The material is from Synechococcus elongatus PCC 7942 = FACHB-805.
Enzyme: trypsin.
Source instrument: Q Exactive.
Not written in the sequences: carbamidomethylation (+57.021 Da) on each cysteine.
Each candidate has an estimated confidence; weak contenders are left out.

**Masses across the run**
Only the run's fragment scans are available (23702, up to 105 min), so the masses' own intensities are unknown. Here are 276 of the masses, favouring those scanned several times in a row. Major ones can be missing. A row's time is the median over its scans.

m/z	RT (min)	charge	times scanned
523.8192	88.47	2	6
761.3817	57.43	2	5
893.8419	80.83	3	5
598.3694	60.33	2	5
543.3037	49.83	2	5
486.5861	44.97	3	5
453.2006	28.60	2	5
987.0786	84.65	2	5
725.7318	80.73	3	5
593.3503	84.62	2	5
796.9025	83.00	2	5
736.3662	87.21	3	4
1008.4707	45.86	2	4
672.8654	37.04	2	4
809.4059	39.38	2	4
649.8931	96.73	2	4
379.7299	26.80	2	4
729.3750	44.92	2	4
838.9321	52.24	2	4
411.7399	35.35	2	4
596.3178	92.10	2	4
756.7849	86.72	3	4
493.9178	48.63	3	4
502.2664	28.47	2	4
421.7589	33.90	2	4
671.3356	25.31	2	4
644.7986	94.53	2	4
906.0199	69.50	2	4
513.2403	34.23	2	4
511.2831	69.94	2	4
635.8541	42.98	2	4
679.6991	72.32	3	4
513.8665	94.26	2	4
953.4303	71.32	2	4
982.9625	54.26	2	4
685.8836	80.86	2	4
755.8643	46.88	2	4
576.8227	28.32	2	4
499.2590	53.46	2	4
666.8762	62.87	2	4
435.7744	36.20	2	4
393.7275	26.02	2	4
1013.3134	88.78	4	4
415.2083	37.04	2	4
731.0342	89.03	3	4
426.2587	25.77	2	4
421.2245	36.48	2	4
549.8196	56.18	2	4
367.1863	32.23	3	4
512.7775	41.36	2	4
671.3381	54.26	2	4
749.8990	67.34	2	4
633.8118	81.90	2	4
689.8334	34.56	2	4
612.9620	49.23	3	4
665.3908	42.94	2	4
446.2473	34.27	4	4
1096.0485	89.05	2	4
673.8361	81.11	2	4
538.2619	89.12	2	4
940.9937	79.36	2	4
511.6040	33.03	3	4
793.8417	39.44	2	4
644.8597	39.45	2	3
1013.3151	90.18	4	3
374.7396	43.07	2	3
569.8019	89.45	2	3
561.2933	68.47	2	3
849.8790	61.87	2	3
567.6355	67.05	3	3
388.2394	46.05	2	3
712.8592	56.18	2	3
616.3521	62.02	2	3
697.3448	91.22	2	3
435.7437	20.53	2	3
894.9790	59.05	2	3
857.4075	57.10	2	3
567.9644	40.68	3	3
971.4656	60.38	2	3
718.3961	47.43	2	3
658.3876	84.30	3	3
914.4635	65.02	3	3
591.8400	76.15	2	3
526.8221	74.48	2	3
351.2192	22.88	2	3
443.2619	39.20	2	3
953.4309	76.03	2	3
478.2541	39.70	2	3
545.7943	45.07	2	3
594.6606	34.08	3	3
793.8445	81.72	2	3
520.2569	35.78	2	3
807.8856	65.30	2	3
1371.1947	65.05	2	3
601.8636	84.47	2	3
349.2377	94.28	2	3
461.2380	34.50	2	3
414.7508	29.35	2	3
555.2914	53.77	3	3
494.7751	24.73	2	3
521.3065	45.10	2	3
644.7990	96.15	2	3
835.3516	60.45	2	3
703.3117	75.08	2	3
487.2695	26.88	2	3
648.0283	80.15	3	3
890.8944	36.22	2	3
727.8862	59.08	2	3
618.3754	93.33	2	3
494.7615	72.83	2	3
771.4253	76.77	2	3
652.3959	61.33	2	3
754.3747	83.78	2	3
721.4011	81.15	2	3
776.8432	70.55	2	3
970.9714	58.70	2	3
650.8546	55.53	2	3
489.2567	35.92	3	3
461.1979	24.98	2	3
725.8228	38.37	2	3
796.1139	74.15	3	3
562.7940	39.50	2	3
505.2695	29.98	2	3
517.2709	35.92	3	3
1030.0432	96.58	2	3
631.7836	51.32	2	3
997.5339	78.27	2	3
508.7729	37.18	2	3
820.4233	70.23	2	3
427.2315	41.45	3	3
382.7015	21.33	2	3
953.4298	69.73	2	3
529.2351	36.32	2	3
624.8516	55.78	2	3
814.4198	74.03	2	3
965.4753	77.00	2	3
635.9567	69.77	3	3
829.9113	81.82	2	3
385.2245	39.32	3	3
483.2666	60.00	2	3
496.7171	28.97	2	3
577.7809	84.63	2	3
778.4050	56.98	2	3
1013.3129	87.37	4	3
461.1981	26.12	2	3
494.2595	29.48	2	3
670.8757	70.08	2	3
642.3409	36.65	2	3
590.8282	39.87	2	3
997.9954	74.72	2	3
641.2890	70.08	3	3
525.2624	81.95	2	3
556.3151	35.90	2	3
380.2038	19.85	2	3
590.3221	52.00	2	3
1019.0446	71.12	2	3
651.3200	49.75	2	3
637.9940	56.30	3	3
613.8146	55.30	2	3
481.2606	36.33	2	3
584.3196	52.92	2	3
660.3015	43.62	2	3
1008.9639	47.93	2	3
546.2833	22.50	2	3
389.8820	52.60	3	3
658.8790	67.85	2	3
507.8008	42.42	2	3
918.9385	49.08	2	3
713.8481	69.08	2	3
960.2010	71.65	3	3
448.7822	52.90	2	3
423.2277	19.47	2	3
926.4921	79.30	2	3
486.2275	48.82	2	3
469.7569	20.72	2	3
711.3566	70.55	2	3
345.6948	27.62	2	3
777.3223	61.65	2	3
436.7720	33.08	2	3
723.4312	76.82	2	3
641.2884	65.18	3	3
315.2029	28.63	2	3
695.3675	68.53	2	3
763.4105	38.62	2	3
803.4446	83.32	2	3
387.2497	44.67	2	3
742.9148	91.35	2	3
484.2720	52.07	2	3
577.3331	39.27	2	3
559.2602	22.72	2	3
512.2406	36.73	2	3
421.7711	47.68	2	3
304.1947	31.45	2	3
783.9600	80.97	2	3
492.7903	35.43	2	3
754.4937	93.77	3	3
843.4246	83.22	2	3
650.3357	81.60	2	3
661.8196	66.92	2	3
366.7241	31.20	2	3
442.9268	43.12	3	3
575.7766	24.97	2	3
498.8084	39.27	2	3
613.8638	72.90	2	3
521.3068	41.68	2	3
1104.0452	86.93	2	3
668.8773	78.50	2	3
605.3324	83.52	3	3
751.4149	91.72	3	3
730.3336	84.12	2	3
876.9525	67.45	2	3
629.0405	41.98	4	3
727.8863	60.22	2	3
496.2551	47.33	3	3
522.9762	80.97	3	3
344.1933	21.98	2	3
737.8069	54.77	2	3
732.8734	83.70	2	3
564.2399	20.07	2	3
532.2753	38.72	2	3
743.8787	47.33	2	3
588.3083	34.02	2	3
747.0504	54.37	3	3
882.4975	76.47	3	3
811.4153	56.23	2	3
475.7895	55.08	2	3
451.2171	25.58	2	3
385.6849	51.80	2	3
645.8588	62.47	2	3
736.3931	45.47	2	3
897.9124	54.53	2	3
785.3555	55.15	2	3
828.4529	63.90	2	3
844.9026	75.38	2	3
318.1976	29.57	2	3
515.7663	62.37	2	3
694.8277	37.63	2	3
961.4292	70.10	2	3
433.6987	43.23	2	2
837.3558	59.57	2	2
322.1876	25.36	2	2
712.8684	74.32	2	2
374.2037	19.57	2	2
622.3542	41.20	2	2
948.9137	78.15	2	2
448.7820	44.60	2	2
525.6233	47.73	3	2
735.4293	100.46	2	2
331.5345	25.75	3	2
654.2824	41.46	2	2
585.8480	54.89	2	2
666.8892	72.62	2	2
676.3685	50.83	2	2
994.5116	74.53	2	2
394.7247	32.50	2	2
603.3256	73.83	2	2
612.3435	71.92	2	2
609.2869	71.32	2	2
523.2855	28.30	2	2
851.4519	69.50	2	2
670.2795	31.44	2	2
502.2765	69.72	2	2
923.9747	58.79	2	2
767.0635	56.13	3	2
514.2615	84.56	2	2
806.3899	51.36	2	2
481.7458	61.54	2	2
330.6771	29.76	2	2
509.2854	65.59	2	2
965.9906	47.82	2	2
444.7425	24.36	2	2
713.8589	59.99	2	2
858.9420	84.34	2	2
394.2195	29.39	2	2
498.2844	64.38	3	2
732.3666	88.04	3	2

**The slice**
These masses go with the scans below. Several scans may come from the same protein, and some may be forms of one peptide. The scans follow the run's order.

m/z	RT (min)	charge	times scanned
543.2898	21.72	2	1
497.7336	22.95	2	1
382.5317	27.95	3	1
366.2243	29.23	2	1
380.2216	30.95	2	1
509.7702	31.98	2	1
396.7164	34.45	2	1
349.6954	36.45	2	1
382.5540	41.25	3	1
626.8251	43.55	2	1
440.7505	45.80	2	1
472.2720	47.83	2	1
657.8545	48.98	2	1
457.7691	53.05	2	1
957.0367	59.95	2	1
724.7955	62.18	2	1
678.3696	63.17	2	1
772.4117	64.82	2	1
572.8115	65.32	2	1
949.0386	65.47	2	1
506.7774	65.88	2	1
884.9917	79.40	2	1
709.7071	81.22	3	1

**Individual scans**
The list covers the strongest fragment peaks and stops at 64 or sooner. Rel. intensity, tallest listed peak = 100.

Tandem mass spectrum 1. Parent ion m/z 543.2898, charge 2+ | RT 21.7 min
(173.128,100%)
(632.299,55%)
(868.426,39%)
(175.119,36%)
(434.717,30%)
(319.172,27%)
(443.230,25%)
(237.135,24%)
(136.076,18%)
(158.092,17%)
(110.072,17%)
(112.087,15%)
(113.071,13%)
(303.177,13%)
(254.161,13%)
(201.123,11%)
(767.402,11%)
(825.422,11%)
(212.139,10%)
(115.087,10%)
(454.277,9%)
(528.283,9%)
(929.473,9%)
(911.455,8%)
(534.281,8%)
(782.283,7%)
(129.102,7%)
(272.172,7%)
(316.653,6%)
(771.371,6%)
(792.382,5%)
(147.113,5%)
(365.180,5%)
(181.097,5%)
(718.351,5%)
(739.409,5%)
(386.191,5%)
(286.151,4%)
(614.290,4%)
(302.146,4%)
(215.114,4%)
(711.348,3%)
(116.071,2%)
Peptide: SLPRPSESGR (prob. 90%)
Assignments:
112.087	imm(R-NH3)
158.092	y1-NH3
173.128	a2
175.119	y1
201.123	b2
215.114	y2-NH3
254.161	int. PR
302.146	y3-NH3
316.653	y6²⁺
319.172	y3
386.191	y7-NH3²⁺
434.717	y8-NH3²⁺
443.230	y8²⁺
454.277	b4
534.281	prec-H2O²⁺
614.290	y6-H2O
632.299	y6
739.409	a7
767.402	b7
771.371	y7-NH3
868.426	y8-NH3
911.455	b9

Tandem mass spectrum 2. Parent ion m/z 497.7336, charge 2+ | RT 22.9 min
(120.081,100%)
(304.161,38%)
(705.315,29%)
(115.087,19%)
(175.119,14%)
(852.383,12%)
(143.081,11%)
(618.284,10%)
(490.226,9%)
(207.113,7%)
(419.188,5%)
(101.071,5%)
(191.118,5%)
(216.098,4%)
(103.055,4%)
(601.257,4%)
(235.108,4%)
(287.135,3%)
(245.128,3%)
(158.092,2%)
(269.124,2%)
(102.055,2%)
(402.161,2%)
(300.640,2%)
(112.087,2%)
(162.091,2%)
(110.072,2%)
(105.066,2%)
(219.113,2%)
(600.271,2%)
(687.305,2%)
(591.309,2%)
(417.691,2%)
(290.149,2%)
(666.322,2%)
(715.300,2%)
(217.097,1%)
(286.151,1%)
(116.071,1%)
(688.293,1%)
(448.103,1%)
Peptide: AAFSQADER (prob. 99%)
Assignments:
101.071	imm(Q)
102.055	imm(E)
112.087	imm(R-NH3)
115.087	a2
120.081	imm(F)
143.081	b2
158.092	y1-NH3
175.119	y1
191.118	int. AF-CO
207.113	int. FS-CO
216.098	int. SQ
217.097	int. FS-H2O
219.113	int. AF
235.108	int. FS
286.151	y2-H2O
287.135	y2-NH3
290.149	b3
300.640	y5-H2O²⁺
304.161	y2
402.161	y3-NH3
417.691	y7-H2O²⁺
419.188	y3
490.226	y4
600.271	y5-H2O
601.257	y5-NH3
618.284	y5
687.305	y6-H2O
688.293	y6-NH3
705.315	y6
852.383	y7

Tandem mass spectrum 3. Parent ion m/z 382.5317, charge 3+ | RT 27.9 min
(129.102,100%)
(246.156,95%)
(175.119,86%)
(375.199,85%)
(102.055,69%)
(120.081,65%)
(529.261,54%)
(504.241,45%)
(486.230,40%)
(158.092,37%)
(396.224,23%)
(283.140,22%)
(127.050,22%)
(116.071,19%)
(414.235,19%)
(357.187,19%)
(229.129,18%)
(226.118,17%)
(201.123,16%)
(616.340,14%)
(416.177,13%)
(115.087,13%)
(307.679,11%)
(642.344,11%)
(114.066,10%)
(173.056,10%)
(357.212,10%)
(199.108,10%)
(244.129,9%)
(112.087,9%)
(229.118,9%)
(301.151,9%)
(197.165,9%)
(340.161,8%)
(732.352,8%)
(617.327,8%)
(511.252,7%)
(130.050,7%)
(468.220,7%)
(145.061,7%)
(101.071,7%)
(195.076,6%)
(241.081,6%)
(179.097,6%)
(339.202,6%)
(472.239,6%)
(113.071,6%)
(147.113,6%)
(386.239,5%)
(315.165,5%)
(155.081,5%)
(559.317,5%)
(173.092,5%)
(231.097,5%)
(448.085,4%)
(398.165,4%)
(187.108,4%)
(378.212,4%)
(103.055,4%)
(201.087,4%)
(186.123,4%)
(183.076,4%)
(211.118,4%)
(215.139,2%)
Peptide: GDKIDLEEAR (prob. 99%)
Assignments:
102.055	imm(E)
112.087	imm(R-NH3)
145.061	a2
158.092	y1-NH3
173.056	b2
173.092	int. EA-CO
175.119	y1
179.097	y3-H2O²⁺
183.076	int. EA-H2O
199.108	b4-NH3²⁺
201.087	int. EA
201.123	int. ID-CO
229.118	int. ID
229.129	y2-NH3
244.129	int. DK
246.156	y2
283.140	b3-H2O
301.151	b3
357.187	y3-H2O
357.212	int. DKI
375.199	y3
386.239	a4
396.224	b4-H2O
414.235	b4
472.239	int. DKID
486.230	y4-H2O
504.241	y4
511.252	b5-H2O
529.261	b5
617.327	y5
642.344	b6
732.352	y6

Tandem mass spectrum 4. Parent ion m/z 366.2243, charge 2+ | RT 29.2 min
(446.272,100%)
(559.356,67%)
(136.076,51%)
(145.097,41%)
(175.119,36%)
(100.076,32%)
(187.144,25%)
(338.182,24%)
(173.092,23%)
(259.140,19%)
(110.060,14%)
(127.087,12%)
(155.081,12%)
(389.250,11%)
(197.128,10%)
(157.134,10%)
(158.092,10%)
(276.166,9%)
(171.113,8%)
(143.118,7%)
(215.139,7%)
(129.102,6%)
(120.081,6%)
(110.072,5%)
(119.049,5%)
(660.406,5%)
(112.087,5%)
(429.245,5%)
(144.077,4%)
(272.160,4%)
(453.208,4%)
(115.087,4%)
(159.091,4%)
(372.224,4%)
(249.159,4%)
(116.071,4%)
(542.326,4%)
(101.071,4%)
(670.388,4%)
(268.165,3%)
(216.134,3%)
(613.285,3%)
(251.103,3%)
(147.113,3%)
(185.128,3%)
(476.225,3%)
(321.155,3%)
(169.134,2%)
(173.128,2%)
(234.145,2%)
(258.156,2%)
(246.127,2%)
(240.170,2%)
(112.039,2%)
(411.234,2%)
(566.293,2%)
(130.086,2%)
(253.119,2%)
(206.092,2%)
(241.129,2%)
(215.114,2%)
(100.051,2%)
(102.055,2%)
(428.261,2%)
Peptide: ATLGLTR (prob. 99%)
Assignments:
112.087	imm(R-NH3)
143.118	int. LG-CO
145.097	a2
155.081	b2-H2O
158.092	y1-NH3
171.113	int. LG
173.092	b2
175.119	y1
187.144	int. TL-CO
197.128	int. TL-H2O
215.139	int. TL
258.156	y2-H2O
259.140	y2-NH3
268.165	b3-H2O
272.160	int. TLG
276.166	y2
372.224	y3-NH3
389.250	y3
428.261	y4-H2O
429.245	y4-NH3
446.272	y4
542.326	y5-NH3
559.356	y5
660.406	y6

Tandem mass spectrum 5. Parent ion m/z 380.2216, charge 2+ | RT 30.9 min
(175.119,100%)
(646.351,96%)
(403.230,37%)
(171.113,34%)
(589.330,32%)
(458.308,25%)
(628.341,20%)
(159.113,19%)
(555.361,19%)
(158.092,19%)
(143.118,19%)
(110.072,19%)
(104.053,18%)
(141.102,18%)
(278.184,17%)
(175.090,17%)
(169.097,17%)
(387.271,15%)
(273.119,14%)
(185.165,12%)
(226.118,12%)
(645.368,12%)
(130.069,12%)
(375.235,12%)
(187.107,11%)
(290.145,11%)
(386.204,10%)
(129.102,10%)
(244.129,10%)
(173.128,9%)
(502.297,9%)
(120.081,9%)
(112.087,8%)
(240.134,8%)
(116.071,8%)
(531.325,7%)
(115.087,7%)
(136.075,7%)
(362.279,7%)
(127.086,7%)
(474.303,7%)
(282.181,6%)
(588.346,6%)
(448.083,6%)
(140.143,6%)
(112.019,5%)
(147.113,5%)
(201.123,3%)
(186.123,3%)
Peptide: LGSVLDR (prob. 99%)
Assignments:
112.087	imm(R-NH3)
143.118	a2
158.092	y1-NH3
159.113	int. SV-CO
169.097	int. SV-H2O
171.113	b2
175.119	y1
187.107	int. SV
226.118	int. GSV-H2O
240.134	b3-H2O
244.129	int. GSV
273.119	y2-NH3
290.145	y2
386.204	y3-NH3
403.230	y3
502.297	y4
589.330	y5
628.341	y6-H2O
646.351	y6

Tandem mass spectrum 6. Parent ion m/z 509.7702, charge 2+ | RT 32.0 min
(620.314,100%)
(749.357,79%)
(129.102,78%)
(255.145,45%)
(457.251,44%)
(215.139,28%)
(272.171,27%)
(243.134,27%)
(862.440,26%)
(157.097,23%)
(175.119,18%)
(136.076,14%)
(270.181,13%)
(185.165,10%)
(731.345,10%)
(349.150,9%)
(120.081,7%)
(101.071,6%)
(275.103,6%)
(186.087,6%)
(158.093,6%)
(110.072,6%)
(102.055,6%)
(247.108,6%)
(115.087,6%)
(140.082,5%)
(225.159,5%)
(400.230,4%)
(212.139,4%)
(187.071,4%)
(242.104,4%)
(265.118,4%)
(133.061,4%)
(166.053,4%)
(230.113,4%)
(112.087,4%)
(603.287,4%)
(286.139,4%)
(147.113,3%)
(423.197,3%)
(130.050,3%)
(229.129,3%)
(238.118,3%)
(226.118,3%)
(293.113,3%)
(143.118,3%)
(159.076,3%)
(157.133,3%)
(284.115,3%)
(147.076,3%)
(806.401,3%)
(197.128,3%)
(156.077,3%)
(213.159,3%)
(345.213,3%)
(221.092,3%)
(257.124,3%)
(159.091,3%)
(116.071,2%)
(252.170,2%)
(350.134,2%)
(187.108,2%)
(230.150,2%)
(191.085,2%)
Peptide: GVIEYGQPR (prob. 99%)
Assignments:
101.071	imm(Q)
102.055	imm(E)
112.087	imm(R-NH3)
129.102	a2
136.076	imm(Y)
157.097	b2
158.093	y1-NH3
175.119	y1
185.165	int. VI-CO
186.087	int. GQ
213.159	int. VI
215.139	int. IE-CO
221.092	int. YG
226.118	int. QP
229.129	y4²⁺
243.134	int. IE
252.170	b3-H2O
255.145	y2-NH3
265.118	int. EY-CO
270.181	b3
272.171	y2
275.103	int. EY-H2O
293.113	int. EY
349.150	int. YGQ
350.134	int. EYG
400.230	y3
457.251	y4
603.287	y5-NH3
620.314	y5
731.345	y6-H2O
749.357	y6
862.440	y7

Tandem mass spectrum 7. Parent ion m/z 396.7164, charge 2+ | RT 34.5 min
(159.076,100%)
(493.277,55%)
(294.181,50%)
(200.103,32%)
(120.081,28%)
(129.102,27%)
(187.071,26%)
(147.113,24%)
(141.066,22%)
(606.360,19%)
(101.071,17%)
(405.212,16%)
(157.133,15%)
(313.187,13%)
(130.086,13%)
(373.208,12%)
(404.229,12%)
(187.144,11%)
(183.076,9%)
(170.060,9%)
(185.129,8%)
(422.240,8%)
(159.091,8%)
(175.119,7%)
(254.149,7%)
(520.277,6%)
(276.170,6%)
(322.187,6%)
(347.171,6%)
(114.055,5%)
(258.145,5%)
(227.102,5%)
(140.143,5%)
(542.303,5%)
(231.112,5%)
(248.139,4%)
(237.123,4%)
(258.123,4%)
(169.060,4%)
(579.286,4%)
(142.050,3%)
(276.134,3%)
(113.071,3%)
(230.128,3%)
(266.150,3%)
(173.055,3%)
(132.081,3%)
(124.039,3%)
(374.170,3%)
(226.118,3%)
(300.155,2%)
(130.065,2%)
Peptide: DAIAQFK (prob. 99%)
Assignments:
101.071	imm(Q)
120.081	imm(F)
129.102	y1-H2O
130.086	y1-NH3
147.113	y1
157.133	int. AI-CO
159.076	a2
169.060	b2-H2O
185.129	int. AI
187.071	b2
200.103	int. AQ
248.139	int. QF-CO
276.134	int. QF
276.170	y2-H2O
294.181	y2
300.155	b3
313.187	int. IAQ
347.171	int. AQF
404.229	y3-H2O
405.212	y3-NH3
422.240	y3
493.277	y4
606.360	y5

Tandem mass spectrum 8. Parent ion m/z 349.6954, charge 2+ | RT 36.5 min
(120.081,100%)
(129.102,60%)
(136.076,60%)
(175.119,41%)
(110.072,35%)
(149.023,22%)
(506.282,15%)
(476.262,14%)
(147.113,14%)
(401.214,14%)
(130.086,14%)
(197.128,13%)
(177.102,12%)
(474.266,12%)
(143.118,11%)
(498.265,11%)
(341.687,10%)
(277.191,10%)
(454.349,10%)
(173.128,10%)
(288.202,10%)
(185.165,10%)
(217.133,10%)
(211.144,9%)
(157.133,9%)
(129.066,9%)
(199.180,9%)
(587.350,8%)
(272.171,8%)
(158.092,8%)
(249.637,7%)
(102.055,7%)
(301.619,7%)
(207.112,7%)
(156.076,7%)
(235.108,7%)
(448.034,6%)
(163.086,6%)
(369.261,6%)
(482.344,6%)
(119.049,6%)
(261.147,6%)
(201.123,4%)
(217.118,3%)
Peptide: no peptide assigned

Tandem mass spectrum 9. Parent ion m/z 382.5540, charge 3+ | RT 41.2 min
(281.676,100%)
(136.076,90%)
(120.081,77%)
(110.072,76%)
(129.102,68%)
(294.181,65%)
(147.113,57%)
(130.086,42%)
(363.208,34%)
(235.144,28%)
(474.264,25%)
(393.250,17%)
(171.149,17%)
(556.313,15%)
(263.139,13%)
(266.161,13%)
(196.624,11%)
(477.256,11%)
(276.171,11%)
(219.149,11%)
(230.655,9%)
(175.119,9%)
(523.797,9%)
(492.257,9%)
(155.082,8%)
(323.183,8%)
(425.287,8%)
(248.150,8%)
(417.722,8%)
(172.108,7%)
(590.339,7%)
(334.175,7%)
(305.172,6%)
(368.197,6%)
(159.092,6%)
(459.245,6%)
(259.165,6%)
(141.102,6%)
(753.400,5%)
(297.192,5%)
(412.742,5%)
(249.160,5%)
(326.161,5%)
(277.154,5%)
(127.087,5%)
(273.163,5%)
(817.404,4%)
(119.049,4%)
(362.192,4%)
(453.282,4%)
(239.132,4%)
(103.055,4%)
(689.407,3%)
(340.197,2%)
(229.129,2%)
Peptide: HKGPGIYVFK (prob. 99%)
Assignments:
110.072	imm(H)
120.081	imm(F)
127.087	int. GP-CO
129.102	y1-H2O
130.086	y1-NH3
136.076	imm(Y)
147.113	y1
155.082	int. GP
235.144	int. YV-CO
239.132	b5²⁺
248.150	b2-H2O
263.139	int. YV
266.161	b2
276.171	y2-H2O
277.154	y2-NH3
294.181	y2
305.172	b3-H2O
323.183	b3
334.175	int. GIY
340.197	int. KGPG
368.197	b7-H2O²⁺
393.250	y3
459.245	b5-H2O
477.256	b5
556.313	y4
590.339	b6
753.400	b7

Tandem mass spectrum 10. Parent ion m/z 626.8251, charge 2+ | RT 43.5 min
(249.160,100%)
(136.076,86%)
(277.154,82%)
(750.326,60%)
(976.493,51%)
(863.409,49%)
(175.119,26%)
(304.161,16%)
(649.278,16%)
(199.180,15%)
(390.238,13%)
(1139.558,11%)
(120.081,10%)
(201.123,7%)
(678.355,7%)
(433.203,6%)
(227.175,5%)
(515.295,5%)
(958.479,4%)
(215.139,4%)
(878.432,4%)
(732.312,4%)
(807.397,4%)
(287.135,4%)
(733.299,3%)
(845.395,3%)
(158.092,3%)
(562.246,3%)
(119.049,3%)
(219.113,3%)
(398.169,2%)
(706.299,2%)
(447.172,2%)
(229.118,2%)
Peptide: IYLITSEEER (prob. 99%)
Assignments:
136.076	imm(Y)
158.092	y1-NH3
175.119	y1
199.180	int. LI-CO
215.139	int. IT
227.175	int. LI
249.160	a2
277.154	b2
287.135	y2-NH3
304.161	y2
390.238	b3
433.203	y3
447.172	int. TSEE
562.246	y4
649.278	y5
732.312	y6-H2O
733.299	y6-NH3
750.326	y6
845.395	y7-H2O
863.409	y7
958.479	y8-H2O
976.493	y8
1139.558	y9

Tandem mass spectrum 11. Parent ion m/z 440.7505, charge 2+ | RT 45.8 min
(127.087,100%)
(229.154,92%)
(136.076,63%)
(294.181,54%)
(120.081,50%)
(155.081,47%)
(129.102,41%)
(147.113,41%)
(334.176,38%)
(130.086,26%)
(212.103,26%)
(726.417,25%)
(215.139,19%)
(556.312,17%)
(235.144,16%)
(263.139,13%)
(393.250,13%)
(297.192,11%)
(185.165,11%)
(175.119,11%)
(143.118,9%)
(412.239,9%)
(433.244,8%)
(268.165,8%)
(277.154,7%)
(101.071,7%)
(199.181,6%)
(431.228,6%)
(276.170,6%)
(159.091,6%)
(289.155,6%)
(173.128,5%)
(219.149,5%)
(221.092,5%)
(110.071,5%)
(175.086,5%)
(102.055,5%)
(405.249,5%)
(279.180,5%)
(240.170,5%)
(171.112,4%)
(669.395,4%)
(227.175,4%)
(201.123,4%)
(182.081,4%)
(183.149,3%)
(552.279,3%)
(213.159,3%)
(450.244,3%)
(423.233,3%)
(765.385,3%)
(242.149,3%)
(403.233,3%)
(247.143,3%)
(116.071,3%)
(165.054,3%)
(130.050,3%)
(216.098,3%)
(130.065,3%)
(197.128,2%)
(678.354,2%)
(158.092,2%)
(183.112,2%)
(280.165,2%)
Compared with scan 9, the neutral mass is about 265.15 Da lighter. Recurring here: scan 9's y1, y2, y3 and y4. Moved by the same mass: that scan's b5 to 212.103 (b3 here).
Peptide: GPGIYVFK (prob. 99%)
Assignments:
120.081	imm(F)
127.087	a2
129.102	y1-H2O
130.086	y1-NH3
136.076	imm(Y)
143.118	int. GI-CO
147.113	y1
155.081	b2
171.112	int. GI
212.103	b3
219.149	int. VF-CO
235.144	int. YV-CO
247.143	int. VF
263.139	int. YV
268.165	int. PGI
276.170	y2-H2O
277.154	y2-NH3
294.181	y2
334.176	int. GIY
393.250	y3
412.239	y7²⁺
431.228	int. PGIY
433.244	int. GIYV
556.312	y4
669.395	y5
726.417	y6

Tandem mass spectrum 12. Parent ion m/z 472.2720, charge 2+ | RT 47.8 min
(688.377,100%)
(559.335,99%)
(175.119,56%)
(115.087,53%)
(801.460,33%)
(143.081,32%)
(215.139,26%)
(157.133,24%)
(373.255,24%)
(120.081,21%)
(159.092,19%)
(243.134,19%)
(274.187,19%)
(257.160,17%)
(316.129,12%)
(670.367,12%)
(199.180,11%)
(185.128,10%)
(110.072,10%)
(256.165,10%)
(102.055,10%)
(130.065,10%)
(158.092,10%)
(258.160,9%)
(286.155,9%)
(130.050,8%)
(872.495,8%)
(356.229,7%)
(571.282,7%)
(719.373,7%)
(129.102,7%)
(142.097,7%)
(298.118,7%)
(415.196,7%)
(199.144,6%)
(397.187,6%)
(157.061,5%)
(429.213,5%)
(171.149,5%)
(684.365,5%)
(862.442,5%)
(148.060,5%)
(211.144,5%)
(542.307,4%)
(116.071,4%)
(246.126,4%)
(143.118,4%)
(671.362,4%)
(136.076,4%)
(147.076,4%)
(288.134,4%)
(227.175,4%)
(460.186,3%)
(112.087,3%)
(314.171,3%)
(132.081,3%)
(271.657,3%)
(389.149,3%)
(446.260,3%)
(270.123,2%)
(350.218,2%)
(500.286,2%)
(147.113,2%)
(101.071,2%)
Peptide: AAIEWVVR (prob. 99%)
Assignments:
102.055	imm(E)
112.087	imm(R-NH3)
115.087	a2
143.081	b2
157.133	int. AI-CO
158.092	y1-NH3
159.092	imm(W)
171.149	int. VV-CO
175.119	y1
185.128	int. AI
199.144	int. VV
215.139	int. IE-CO
243.134	int. IE
256.165	b3
257.160	y2-NH3
258.160	int. WV-CO
271.657	y4-NH3²⁺
274.187	y2
286.155	int. WV
288.134	int. EW-CO
298.118	int. EW-H2O
314.171	int. AIE
316.129	int. EW
356.229	y3-NH3
373.255	y3
397.187	int. EWV-H2O
415.196	int. EWV
429.213	int. IEW
542.307	y4-NH3
559.335	y4
571.282	b5
688.377	y5
801.460	y6
872.495	y7

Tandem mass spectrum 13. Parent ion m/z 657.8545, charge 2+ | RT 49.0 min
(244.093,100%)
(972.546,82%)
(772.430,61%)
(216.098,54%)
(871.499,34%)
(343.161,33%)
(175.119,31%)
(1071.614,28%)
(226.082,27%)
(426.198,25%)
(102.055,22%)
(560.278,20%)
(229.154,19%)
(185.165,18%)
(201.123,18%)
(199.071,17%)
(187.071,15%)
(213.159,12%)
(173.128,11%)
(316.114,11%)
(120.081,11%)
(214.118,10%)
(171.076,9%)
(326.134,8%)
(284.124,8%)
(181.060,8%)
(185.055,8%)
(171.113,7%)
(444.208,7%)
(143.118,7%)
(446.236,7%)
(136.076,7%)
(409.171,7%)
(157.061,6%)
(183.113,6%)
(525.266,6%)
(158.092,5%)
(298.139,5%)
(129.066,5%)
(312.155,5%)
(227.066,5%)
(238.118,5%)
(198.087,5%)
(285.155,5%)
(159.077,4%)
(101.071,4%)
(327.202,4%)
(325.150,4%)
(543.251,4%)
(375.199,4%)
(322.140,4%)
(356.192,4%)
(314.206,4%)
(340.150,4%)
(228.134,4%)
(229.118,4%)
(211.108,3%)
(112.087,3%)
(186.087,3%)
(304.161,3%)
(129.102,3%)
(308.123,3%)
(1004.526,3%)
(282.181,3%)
Peptide: NEVTVLVNAAER (prob. 99%)
Assignments:
102.055	imm(E)
112.087	imm(R-NH3)
158.092	y1-NH3
173.128	int. VT-CO
175.119	y1
183.113	int. VT-H2O
185.165	int. VL-CO
186.087	int. NA
201.123	int. VT
211.108	int. EV-H2O
213.159	int. VL
214.118	int. VN
216.098	a2
226.082	b2-H2O
227.066	b2-NH3
229.118	int. EV
244.093	b2
285.155	int. VNA
304.161	y2
314.206	int. TVL
325.150	b3-H2O
326.134	b3-NH3
327.202	int. LVN
343.161	b3
356.192	int. VNAA
375.199	y3
426.198	b4-H2O
444.208	b4
446.236	y4
525.266	b5-H2O
543.251	y5-NH3
560.278	y5
772.430	y7
871.499	y8
972.546	y9
1071.614	y10

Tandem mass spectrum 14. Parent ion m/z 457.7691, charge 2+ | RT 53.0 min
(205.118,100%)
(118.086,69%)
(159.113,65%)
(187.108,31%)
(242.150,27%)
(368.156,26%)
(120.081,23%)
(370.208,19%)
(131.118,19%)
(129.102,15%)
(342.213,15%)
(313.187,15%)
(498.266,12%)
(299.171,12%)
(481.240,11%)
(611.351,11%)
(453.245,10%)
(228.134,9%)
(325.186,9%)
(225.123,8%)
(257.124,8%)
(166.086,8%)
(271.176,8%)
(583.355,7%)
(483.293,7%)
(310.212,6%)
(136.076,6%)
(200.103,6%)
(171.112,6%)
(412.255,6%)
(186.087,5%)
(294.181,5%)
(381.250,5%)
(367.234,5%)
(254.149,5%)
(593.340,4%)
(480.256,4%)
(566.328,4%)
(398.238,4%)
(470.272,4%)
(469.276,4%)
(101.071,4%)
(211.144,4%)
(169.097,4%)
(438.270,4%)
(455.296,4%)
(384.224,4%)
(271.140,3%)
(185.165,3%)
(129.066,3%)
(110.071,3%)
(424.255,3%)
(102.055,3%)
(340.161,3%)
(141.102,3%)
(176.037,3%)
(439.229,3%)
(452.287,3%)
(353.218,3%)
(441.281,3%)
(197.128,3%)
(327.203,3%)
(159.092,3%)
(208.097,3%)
Peptide: LQAAGGLVSV (prob. 99%)
Assignments:
101.071	imm(Q)
118.086	y1
129.066	int. AG
171.112	int. GL
186.087	int. AGG
187.108	y2-H2O
200.103	int. QA
205.118	y2
225.123	b2-NH3
228.134	int. GGL
242.150	b2
257.124	int. AAGG
271.140	int. QAA
299.171	int. AGGL
313.187	b3
327.203	int. GGLV
384.224	b4
470.272	a6
480.256	b6-H2O
481.240	b6-NH3
498.266	b6
583.355	a7
593.340	b7-H2O
611.351	b7

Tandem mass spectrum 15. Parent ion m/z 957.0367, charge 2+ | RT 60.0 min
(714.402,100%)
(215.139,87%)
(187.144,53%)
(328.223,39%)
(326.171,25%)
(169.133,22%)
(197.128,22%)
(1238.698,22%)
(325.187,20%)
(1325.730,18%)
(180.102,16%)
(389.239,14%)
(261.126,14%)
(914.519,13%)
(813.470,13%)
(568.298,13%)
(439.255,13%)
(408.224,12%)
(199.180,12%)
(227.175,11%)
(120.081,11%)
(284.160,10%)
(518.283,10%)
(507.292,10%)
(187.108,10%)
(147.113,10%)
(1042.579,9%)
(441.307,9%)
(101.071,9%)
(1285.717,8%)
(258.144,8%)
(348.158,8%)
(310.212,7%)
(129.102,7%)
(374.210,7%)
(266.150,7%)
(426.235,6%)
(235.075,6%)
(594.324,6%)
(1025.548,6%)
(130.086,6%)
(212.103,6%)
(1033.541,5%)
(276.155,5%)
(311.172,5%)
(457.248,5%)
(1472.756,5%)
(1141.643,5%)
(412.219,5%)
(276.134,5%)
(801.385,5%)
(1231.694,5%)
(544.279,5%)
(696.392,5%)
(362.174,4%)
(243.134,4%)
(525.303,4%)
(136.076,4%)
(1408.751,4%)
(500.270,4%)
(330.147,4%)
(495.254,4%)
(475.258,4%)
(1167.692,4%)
Peptide: TIILM(+15.99)SPVQTVPVELEK (prob. 99%)
Assignments:
101.071	imm(Q)
129.102	y1-H2O
130.086	y1-NH3
147.113	y1
187.144	a2
197.128	b2-H2O
199.180	int. II-CO
215.139	b2
227.175	int. II
235.075	int. M(+15.99)S
243.134	int. EL
258.144	y2-H2O
261.126	int. LM(+15.99)
266.150	int. SPV-H2O
276.155	y2
284.160	int. SPV
310.212	b3-H2O
325.187	int. PVQ
326.171	int. PVE
328.223	b3
330.147	int. LM(+15.99)S-H2O
348.158	int. LM(+15.99)S
374.210	int. ILM(+15.99)
389.239	y3
412.219	int. SPVQ
426.235	int. PVQT
439.255	int. PVEL
441.307	b4
500.270	y4-H2O
518.283	y4
525.303	int. PVQTV
568.298	int. PVELE
696.392	y6-H2O
714.402	y6
813.470	y7
914.519	y8
1025.548	y9-NH3
1042.579	y9
1141.643	y10
1238.698	y11
1325.730	y12
1472.756	y13

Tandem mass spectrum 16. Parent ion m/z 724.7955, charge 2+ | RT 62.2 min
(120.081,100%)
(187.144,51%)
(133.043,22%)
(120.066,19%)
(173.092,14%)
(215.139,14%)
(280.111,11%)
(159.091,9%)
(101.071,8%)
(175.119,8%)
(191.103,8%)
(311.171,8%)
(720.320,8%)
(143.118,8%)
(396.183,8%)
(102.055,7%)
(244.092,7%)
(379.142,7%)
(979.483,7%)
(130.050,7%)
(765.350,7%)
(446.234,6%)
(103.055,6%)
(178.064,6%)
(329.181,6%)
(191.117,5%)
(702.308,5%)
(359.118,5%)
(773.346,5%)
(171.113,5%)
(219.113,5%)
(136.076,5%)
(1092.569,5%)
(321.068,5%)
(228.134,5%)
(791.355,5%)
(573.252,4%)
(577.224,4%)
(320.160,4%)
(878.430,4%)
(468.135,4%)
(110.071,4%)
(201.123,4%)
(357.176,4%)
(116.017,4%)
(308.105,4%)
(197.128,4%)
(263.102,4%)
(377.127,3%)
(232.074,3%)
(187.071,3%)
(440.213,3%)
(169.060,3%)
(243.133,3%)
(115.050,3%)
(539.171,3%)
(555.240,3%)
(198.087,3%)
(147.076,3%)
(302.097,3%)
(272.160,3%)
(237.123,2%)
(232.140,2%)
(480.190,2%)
Peptide: none found

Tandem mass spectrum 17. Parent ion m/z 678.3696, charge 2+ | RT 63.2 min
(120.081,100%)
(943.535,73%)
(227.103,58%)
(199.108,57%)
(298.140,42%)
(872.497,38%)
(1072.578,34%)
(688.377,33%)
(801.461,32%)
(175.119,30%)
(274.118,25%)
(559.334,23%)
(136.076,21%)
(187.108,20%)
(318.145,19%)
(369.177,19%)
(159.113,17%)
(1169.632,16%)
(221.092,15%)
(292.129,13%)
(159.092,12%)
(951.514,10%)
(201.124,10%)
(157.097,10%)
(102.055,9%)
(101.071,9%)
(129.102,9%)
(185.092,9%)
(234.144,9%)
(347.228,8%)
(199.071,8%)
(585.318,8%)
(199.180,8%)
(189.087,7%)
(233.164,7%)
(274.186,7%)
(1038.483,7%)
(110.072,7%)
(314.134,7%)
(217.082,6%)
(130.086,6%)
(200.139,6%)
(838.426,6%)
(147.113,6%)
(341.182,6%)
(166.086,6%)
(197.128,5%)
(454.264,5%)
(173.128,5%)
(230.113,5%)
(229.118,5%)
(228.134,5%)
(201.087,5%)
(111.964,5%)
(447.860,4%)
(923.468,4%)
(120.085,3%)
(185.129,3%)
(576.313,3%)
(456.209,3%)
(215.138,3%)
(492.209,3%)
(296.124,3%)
Against scan 12, the neutral mass is about 412.20 Da heavier. Recurring here: scan 12's y1, y2, y4, y5, y6 and y7.
Peptide: VSPEAAIEWVVR (prob. 99%)
Assignments:
102.055	imm(E)
159.092	imm(W)
159.113	a2
175.119	y1
187.108	b2
274.186	y2
296.124	int. SPE-H2O
298.140	int. PEA
314.134	int. SPE
369.177	int. PEAA
559.334	y4
576.313	y10-H2O²⁺
585.318	y10²⁺
688.377	y5
801.461	y6
872.497	y7
943.535	y8
1072.578	y9
1169.632	y10

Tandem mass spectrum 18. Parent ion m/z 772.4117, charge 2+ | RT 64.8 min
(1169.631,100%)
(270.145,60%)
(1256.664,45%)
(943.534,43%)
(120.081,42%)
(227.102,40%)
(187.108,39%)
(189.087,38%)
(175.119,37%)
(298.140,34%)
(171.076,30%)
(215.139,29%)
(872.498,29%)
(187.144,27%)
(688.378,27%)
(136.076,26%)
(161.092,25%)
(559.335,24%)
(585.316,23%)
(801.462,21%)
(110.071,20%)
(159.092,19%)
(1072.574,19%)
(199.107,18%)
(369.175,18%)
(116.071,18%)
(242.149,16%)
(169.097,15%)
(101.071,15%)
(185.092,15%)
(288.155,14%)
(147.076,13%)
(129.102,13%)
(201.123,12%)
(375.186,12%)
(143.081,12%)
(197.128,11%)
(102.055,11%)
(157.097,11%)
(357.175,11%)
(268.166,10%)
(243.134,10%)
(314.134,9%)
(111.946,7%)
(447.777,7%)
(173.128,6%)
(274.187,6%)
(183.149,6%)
Relative to scan 17, the neutral mass is about 188.08 Da heavier. Recurring here: that scan's y4, y5, y6, y7, y8, y9, y10 and y10²⁺. Shifted by that mass: scan 17's b2 to 375.186 (b4 here).
Peptide: STVSPEAAIEWVVR (prob. 99%)
Assignments:
102.055	imm(E)
143.081	int. AA
157.097	int. SP-CO
159.092	imm(W)
161.092	a2
169.097	int. VS-H2O
171.076	b2-H2O
173.128	int. TV-CO
175.119	y1
185.092	int. SP
187.108	int. VS
189.087	b2
199.107	int. PE-CO
201.123	int. TV
215.139	int. IE-CO
227.102	int. PE
243.134	int. IE
270.145	b3-H2O
274.187	y2
288.155	b3
298.140	int. PEA
314.134	int. SPE
357.175	b4-H2O
369.175	int. PEAA
375.186	b4
559.335	y4
585.316	y10²⁺
688.378	y5
801.462	y6
872.498	y7
943.534	y8
1072.574	y9
1169.631	y10
1256.664	y11

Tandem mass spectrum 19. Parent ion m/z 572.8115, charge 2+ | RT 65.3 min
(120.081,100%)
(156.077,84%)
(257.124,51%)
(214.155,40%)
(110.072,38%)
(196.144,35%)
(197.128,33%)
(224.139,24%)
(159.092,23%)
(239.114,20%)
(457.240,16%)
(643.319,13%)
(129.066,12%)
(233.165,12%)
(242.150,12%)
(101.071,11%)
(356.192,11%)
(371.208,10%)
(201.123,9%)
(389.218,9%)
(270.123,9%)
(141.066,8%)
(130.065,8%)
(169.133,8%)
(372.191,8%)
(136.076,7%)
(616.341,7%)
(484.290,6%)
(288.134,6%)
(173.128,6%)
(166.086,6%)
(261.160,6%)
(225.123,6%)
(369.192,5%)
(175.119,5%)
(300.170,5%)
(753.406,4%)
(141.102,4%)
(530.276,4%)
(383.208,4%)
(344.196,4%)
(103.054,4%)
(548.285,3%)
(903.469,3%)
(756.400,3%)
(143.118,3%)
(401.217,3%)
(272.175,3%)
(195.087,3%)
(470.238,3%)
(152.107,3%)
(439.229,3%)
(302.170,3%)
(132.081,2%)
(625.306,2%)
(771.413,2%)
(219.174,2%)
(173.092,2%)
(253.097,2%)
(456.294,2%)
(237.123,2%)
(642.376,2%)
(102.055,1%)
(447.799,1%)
Peptide: QLFLWTVTH (prob. 99%)
Assignments:
101.071	a1
110.072	imm(H)
120.081	imm(F)
156.077	y1
159.092	imm(W)
173.128	int. TV-CO
201.123	int. TV
214.155	a2
224.139	b2-H2O
225.123	b2-NH3
233.165	int. LF-CO
239.114	y2-H2O
242.150	b2
257.124	y2
261.160	int. LF
270.123	int. WT-H2O
272.175	int. LW-CO
288.134	int. WT
300.170	int. LW
302.170	int. TVT
356.192	y3
371.208	b3-H2O
372.191	b3-NH3
383.208	int. LWT-H2O
389.218	b3
401.217	int. LWT
439.229	y4-H2O
457.240	y4
484.290	b4-H2O
548.285	int. FLWT
625.306	y5-H2O
643.319	y5
756.400	y6
771.413	b6-H2O
903.469	y7

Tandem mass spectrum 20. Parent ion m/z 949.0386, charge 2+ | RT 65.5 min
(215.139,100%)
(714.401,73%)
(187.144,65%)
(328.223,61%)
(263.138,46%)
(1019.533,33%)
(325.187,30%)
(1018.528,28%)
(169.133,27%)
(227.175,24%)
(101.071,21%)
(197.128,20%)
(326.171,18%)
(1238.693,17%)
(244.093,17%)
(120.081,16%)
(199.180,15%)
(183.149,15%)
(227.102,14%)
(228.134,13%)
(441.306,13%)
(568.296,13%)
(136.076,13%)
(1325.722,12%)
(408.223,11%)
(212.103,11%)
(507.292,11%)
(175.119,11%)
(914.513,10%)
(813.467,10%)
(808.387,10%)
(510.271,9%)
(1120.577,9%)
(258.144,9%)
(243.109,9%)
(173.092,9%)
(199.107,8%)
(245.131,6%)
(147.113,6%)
Against scan 15, the neutral mass is about 16.00 Da lighter. Shared peaks include that scan's b3, b4, y1, y6, y7, y8, y11 and y12.
Peptide: TIILMSPVQTVPVELEK (prob. 99%)
Assignments:
101.071	imm(Q)
147.113	y1
187.144	a2
197.128	b2-H2O
199.180	int. II-CO
215.139	b2
227.175	int. II
228.134	int. VQ
245.131	int. LM
258.144	y2-H2O
325.187	int. PVQ
326.171	int. PVE
328.223	b3
441.306	b4
568.296	int. PVELE
714.401	y6
813.467	y7
914.513	y8
1238.693	y11
1325.722	y12

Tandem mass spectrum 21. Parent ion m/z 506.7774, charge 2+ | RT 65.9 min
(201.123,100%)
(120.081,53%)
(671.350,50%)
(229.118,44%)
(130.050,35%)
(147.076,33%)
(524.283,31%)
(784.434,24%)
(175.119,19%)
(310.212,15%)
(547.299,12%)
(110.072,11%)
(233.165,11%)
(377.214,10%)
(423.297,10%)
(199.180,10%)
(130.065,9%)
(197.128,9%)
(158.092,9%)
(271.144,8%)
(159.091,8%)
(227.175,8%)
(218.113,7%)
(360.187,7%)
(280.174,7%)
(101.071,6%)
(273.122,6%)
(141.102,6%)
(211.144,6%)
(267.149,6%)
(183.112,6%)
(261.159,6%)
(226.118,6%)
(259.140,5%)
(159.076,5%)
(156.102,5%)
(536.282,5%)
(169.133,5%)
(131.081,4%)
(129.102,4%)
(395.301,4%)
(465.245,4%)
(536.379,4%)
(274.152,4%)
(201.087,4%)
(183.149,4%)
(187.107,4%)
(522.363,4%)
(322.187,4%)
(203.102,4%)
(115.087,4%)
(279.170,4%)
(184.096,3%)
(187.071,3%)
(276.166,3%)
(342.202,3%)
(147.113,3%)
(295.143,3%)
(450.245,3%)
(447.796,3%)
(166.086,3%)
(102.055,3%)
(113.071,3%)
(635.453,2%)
Peptide: DLLFFTTR (prob. 99%)
Assignments:
120.081	imm(F)
158.092	y1-NH3
175.119	y1
199.180	int. LL-CO
201.123	a2
203.102	int. TT
227.175	int. LL
229.118	b2
233.165	int. LF-CO
259.140	y2-NH3
261.159	int. LF
267.149	int. FF-CO
276.166	y2
295.143	int. FF
342.202	b3
360.187	y3-NH3
377.214	y3
524.283	y4
671.350	y5
784.434	y6

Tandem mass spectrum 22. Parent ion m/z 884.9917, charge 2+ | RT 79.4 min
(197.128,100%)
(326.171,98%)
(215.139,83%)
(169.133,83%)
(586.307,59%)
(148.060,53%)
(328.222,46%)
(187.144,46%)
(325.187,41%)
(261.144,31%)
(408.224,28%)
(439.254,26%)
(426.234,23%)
Relative to scan 20, this peptide measures about 128.09 Da lighter. Shared peaks include that scan's b2 and b3. Moved by the same mass: scan 20's y6 to 586.307 (y5 here).
Peptide: TIILMSPVQTVPVELE (prob. 90%)
Assignments:
148.060	y1
187.144	a2
197.128	b2-H2O
215.139	b2
261.144	y2
325.187	int. PVQ
326.171	int. PVE
328.222	b3
426.234	int. PVQT
439.254	int. PVEL
586.307	y5

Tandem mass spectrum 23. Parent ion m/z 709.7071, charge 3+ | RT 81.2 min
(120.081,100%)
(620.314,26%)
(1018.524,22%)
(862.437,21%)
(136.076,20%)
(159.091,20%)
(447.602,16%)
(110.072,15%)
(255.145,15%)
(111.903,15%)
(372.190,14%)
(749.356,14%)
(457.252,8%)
Relative to scan 6, this peptide measures about 1108.57 Da heavier. The peaks in common include that scan's y4, y5, y6 and y7.
Peptide: (-17.03)-QLFLWTVTHGVIEYGQPR (prob. 90%)
Assignments:
110.072	imm(H)
120.081	imm(F)
136.076	imm(Y)
159.091	imm(W)
255.145	y2-NH3
372.190	b3
457.252	y4
620.314	y5
749.356	y6
862.437	y7
1018.524	y9

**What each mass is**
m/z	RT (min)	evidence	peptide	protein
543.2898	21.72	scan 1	SLPRPSESGR	Uncharacterized AAA domain-containing protein ycf46 (Q31R70)
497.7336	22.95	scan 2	AAFSQADER	atpC
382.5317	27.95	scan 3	GDKIDLEEAR	atpC
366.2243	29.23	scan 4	ATLGLTR	Uncharacterized AAA domain-containing protein ycf46 (Q31R70)
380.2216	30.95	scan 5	LGSVLDR	Uncharacterized AAA domain-containing protein ycf46 (Q31R70)
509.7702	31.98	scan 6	GVIEYGQPR	Uncharacterized AAA domain-containing protein ycf46 (Q31R70)
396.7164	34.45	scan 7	DAIAQFK	Uncharacterized AAA domain-containing protein ycf46 (Q31R70)
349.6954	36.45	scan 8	not assigned	-
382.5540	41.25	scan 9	HKGPGIYVFK	Uncharacterized AAA domain-containing protein ycf46 (Q31R70)
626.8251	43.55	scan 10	IYLITSEEER	Uncharacterized AAA domain-containing protein ycf46 (Q31R70)
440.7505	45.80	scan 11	GPGIYVFK	Uncharacterized AAA domain-containing protein ycf46 (Q31R70)
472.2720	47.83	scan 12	AAIEWVVR	Uncharacterized AAA domain-containing protein ycf46 (Q31R70)
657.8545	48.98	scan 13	NEVTVLVNAAER	atpC
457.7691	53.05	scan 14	LQAAGGLVSV	atpC
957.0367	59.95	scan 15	TIILM(+15.99)SPVQTVPVELEK	Uncharacterized AAA domain-containing protein ycf46 (Q31R70)
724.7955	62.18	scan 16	not assigned	-
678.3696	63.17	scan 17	VSPEAAIEWVVR	Uncharacterized AAA domain-containing protein ycf46 (Q31R70)
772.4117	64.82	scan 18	STVSPEAAIEWVVR	Uncharacterized AAA domain-containing protein ycf46 (Q31R70)
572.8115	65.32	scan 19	QLFLWTVTH	Uncharacterized AAA domain-containing protein ycf46 (Q31R70)
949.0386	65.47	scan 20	TIILMSPVQTVPVELEK	Uncharacterized AAA domain-containing protein ycf46 (Q31R70)
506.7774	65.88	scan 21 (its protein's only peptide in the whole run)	DLLFFTTR	Bacterial Pleckstrin homology domain-containing protein (Q31KH8) (rests on one peptide)
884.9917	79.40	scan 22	TIILMSPVQTVPVELE	Uncharacterized AAA domain-containing protein ycf46 (Q31R70)
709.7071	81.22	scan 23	(-17.03)-QLFLWTVTHGVIEYGQPR	Uncharacterized AAA domain-containing protein ycf46 (Q31R70)

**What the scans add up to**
- Scans 1, 4, 5, 6, 7, 9, 10, 11, 12, 15, 17, 18, 19, 20, 22 and 23: 15 peptides of Uncharacterized AAA domain-containing protein ycf46 (Synpcc7942_0417, Q31R70). These scans cover residues 16-25, 41-58, 64-87, 104-110, 115-131, 146-152, 158-167 and 173-179 of its 502 residues.
- Scans 2, 3, 13 and 14: 4 peptides of ATP synthase epsilon chain (atpC, P0A2Z8). These scans cover residues 72-102 and 128-137 of its 137 residues.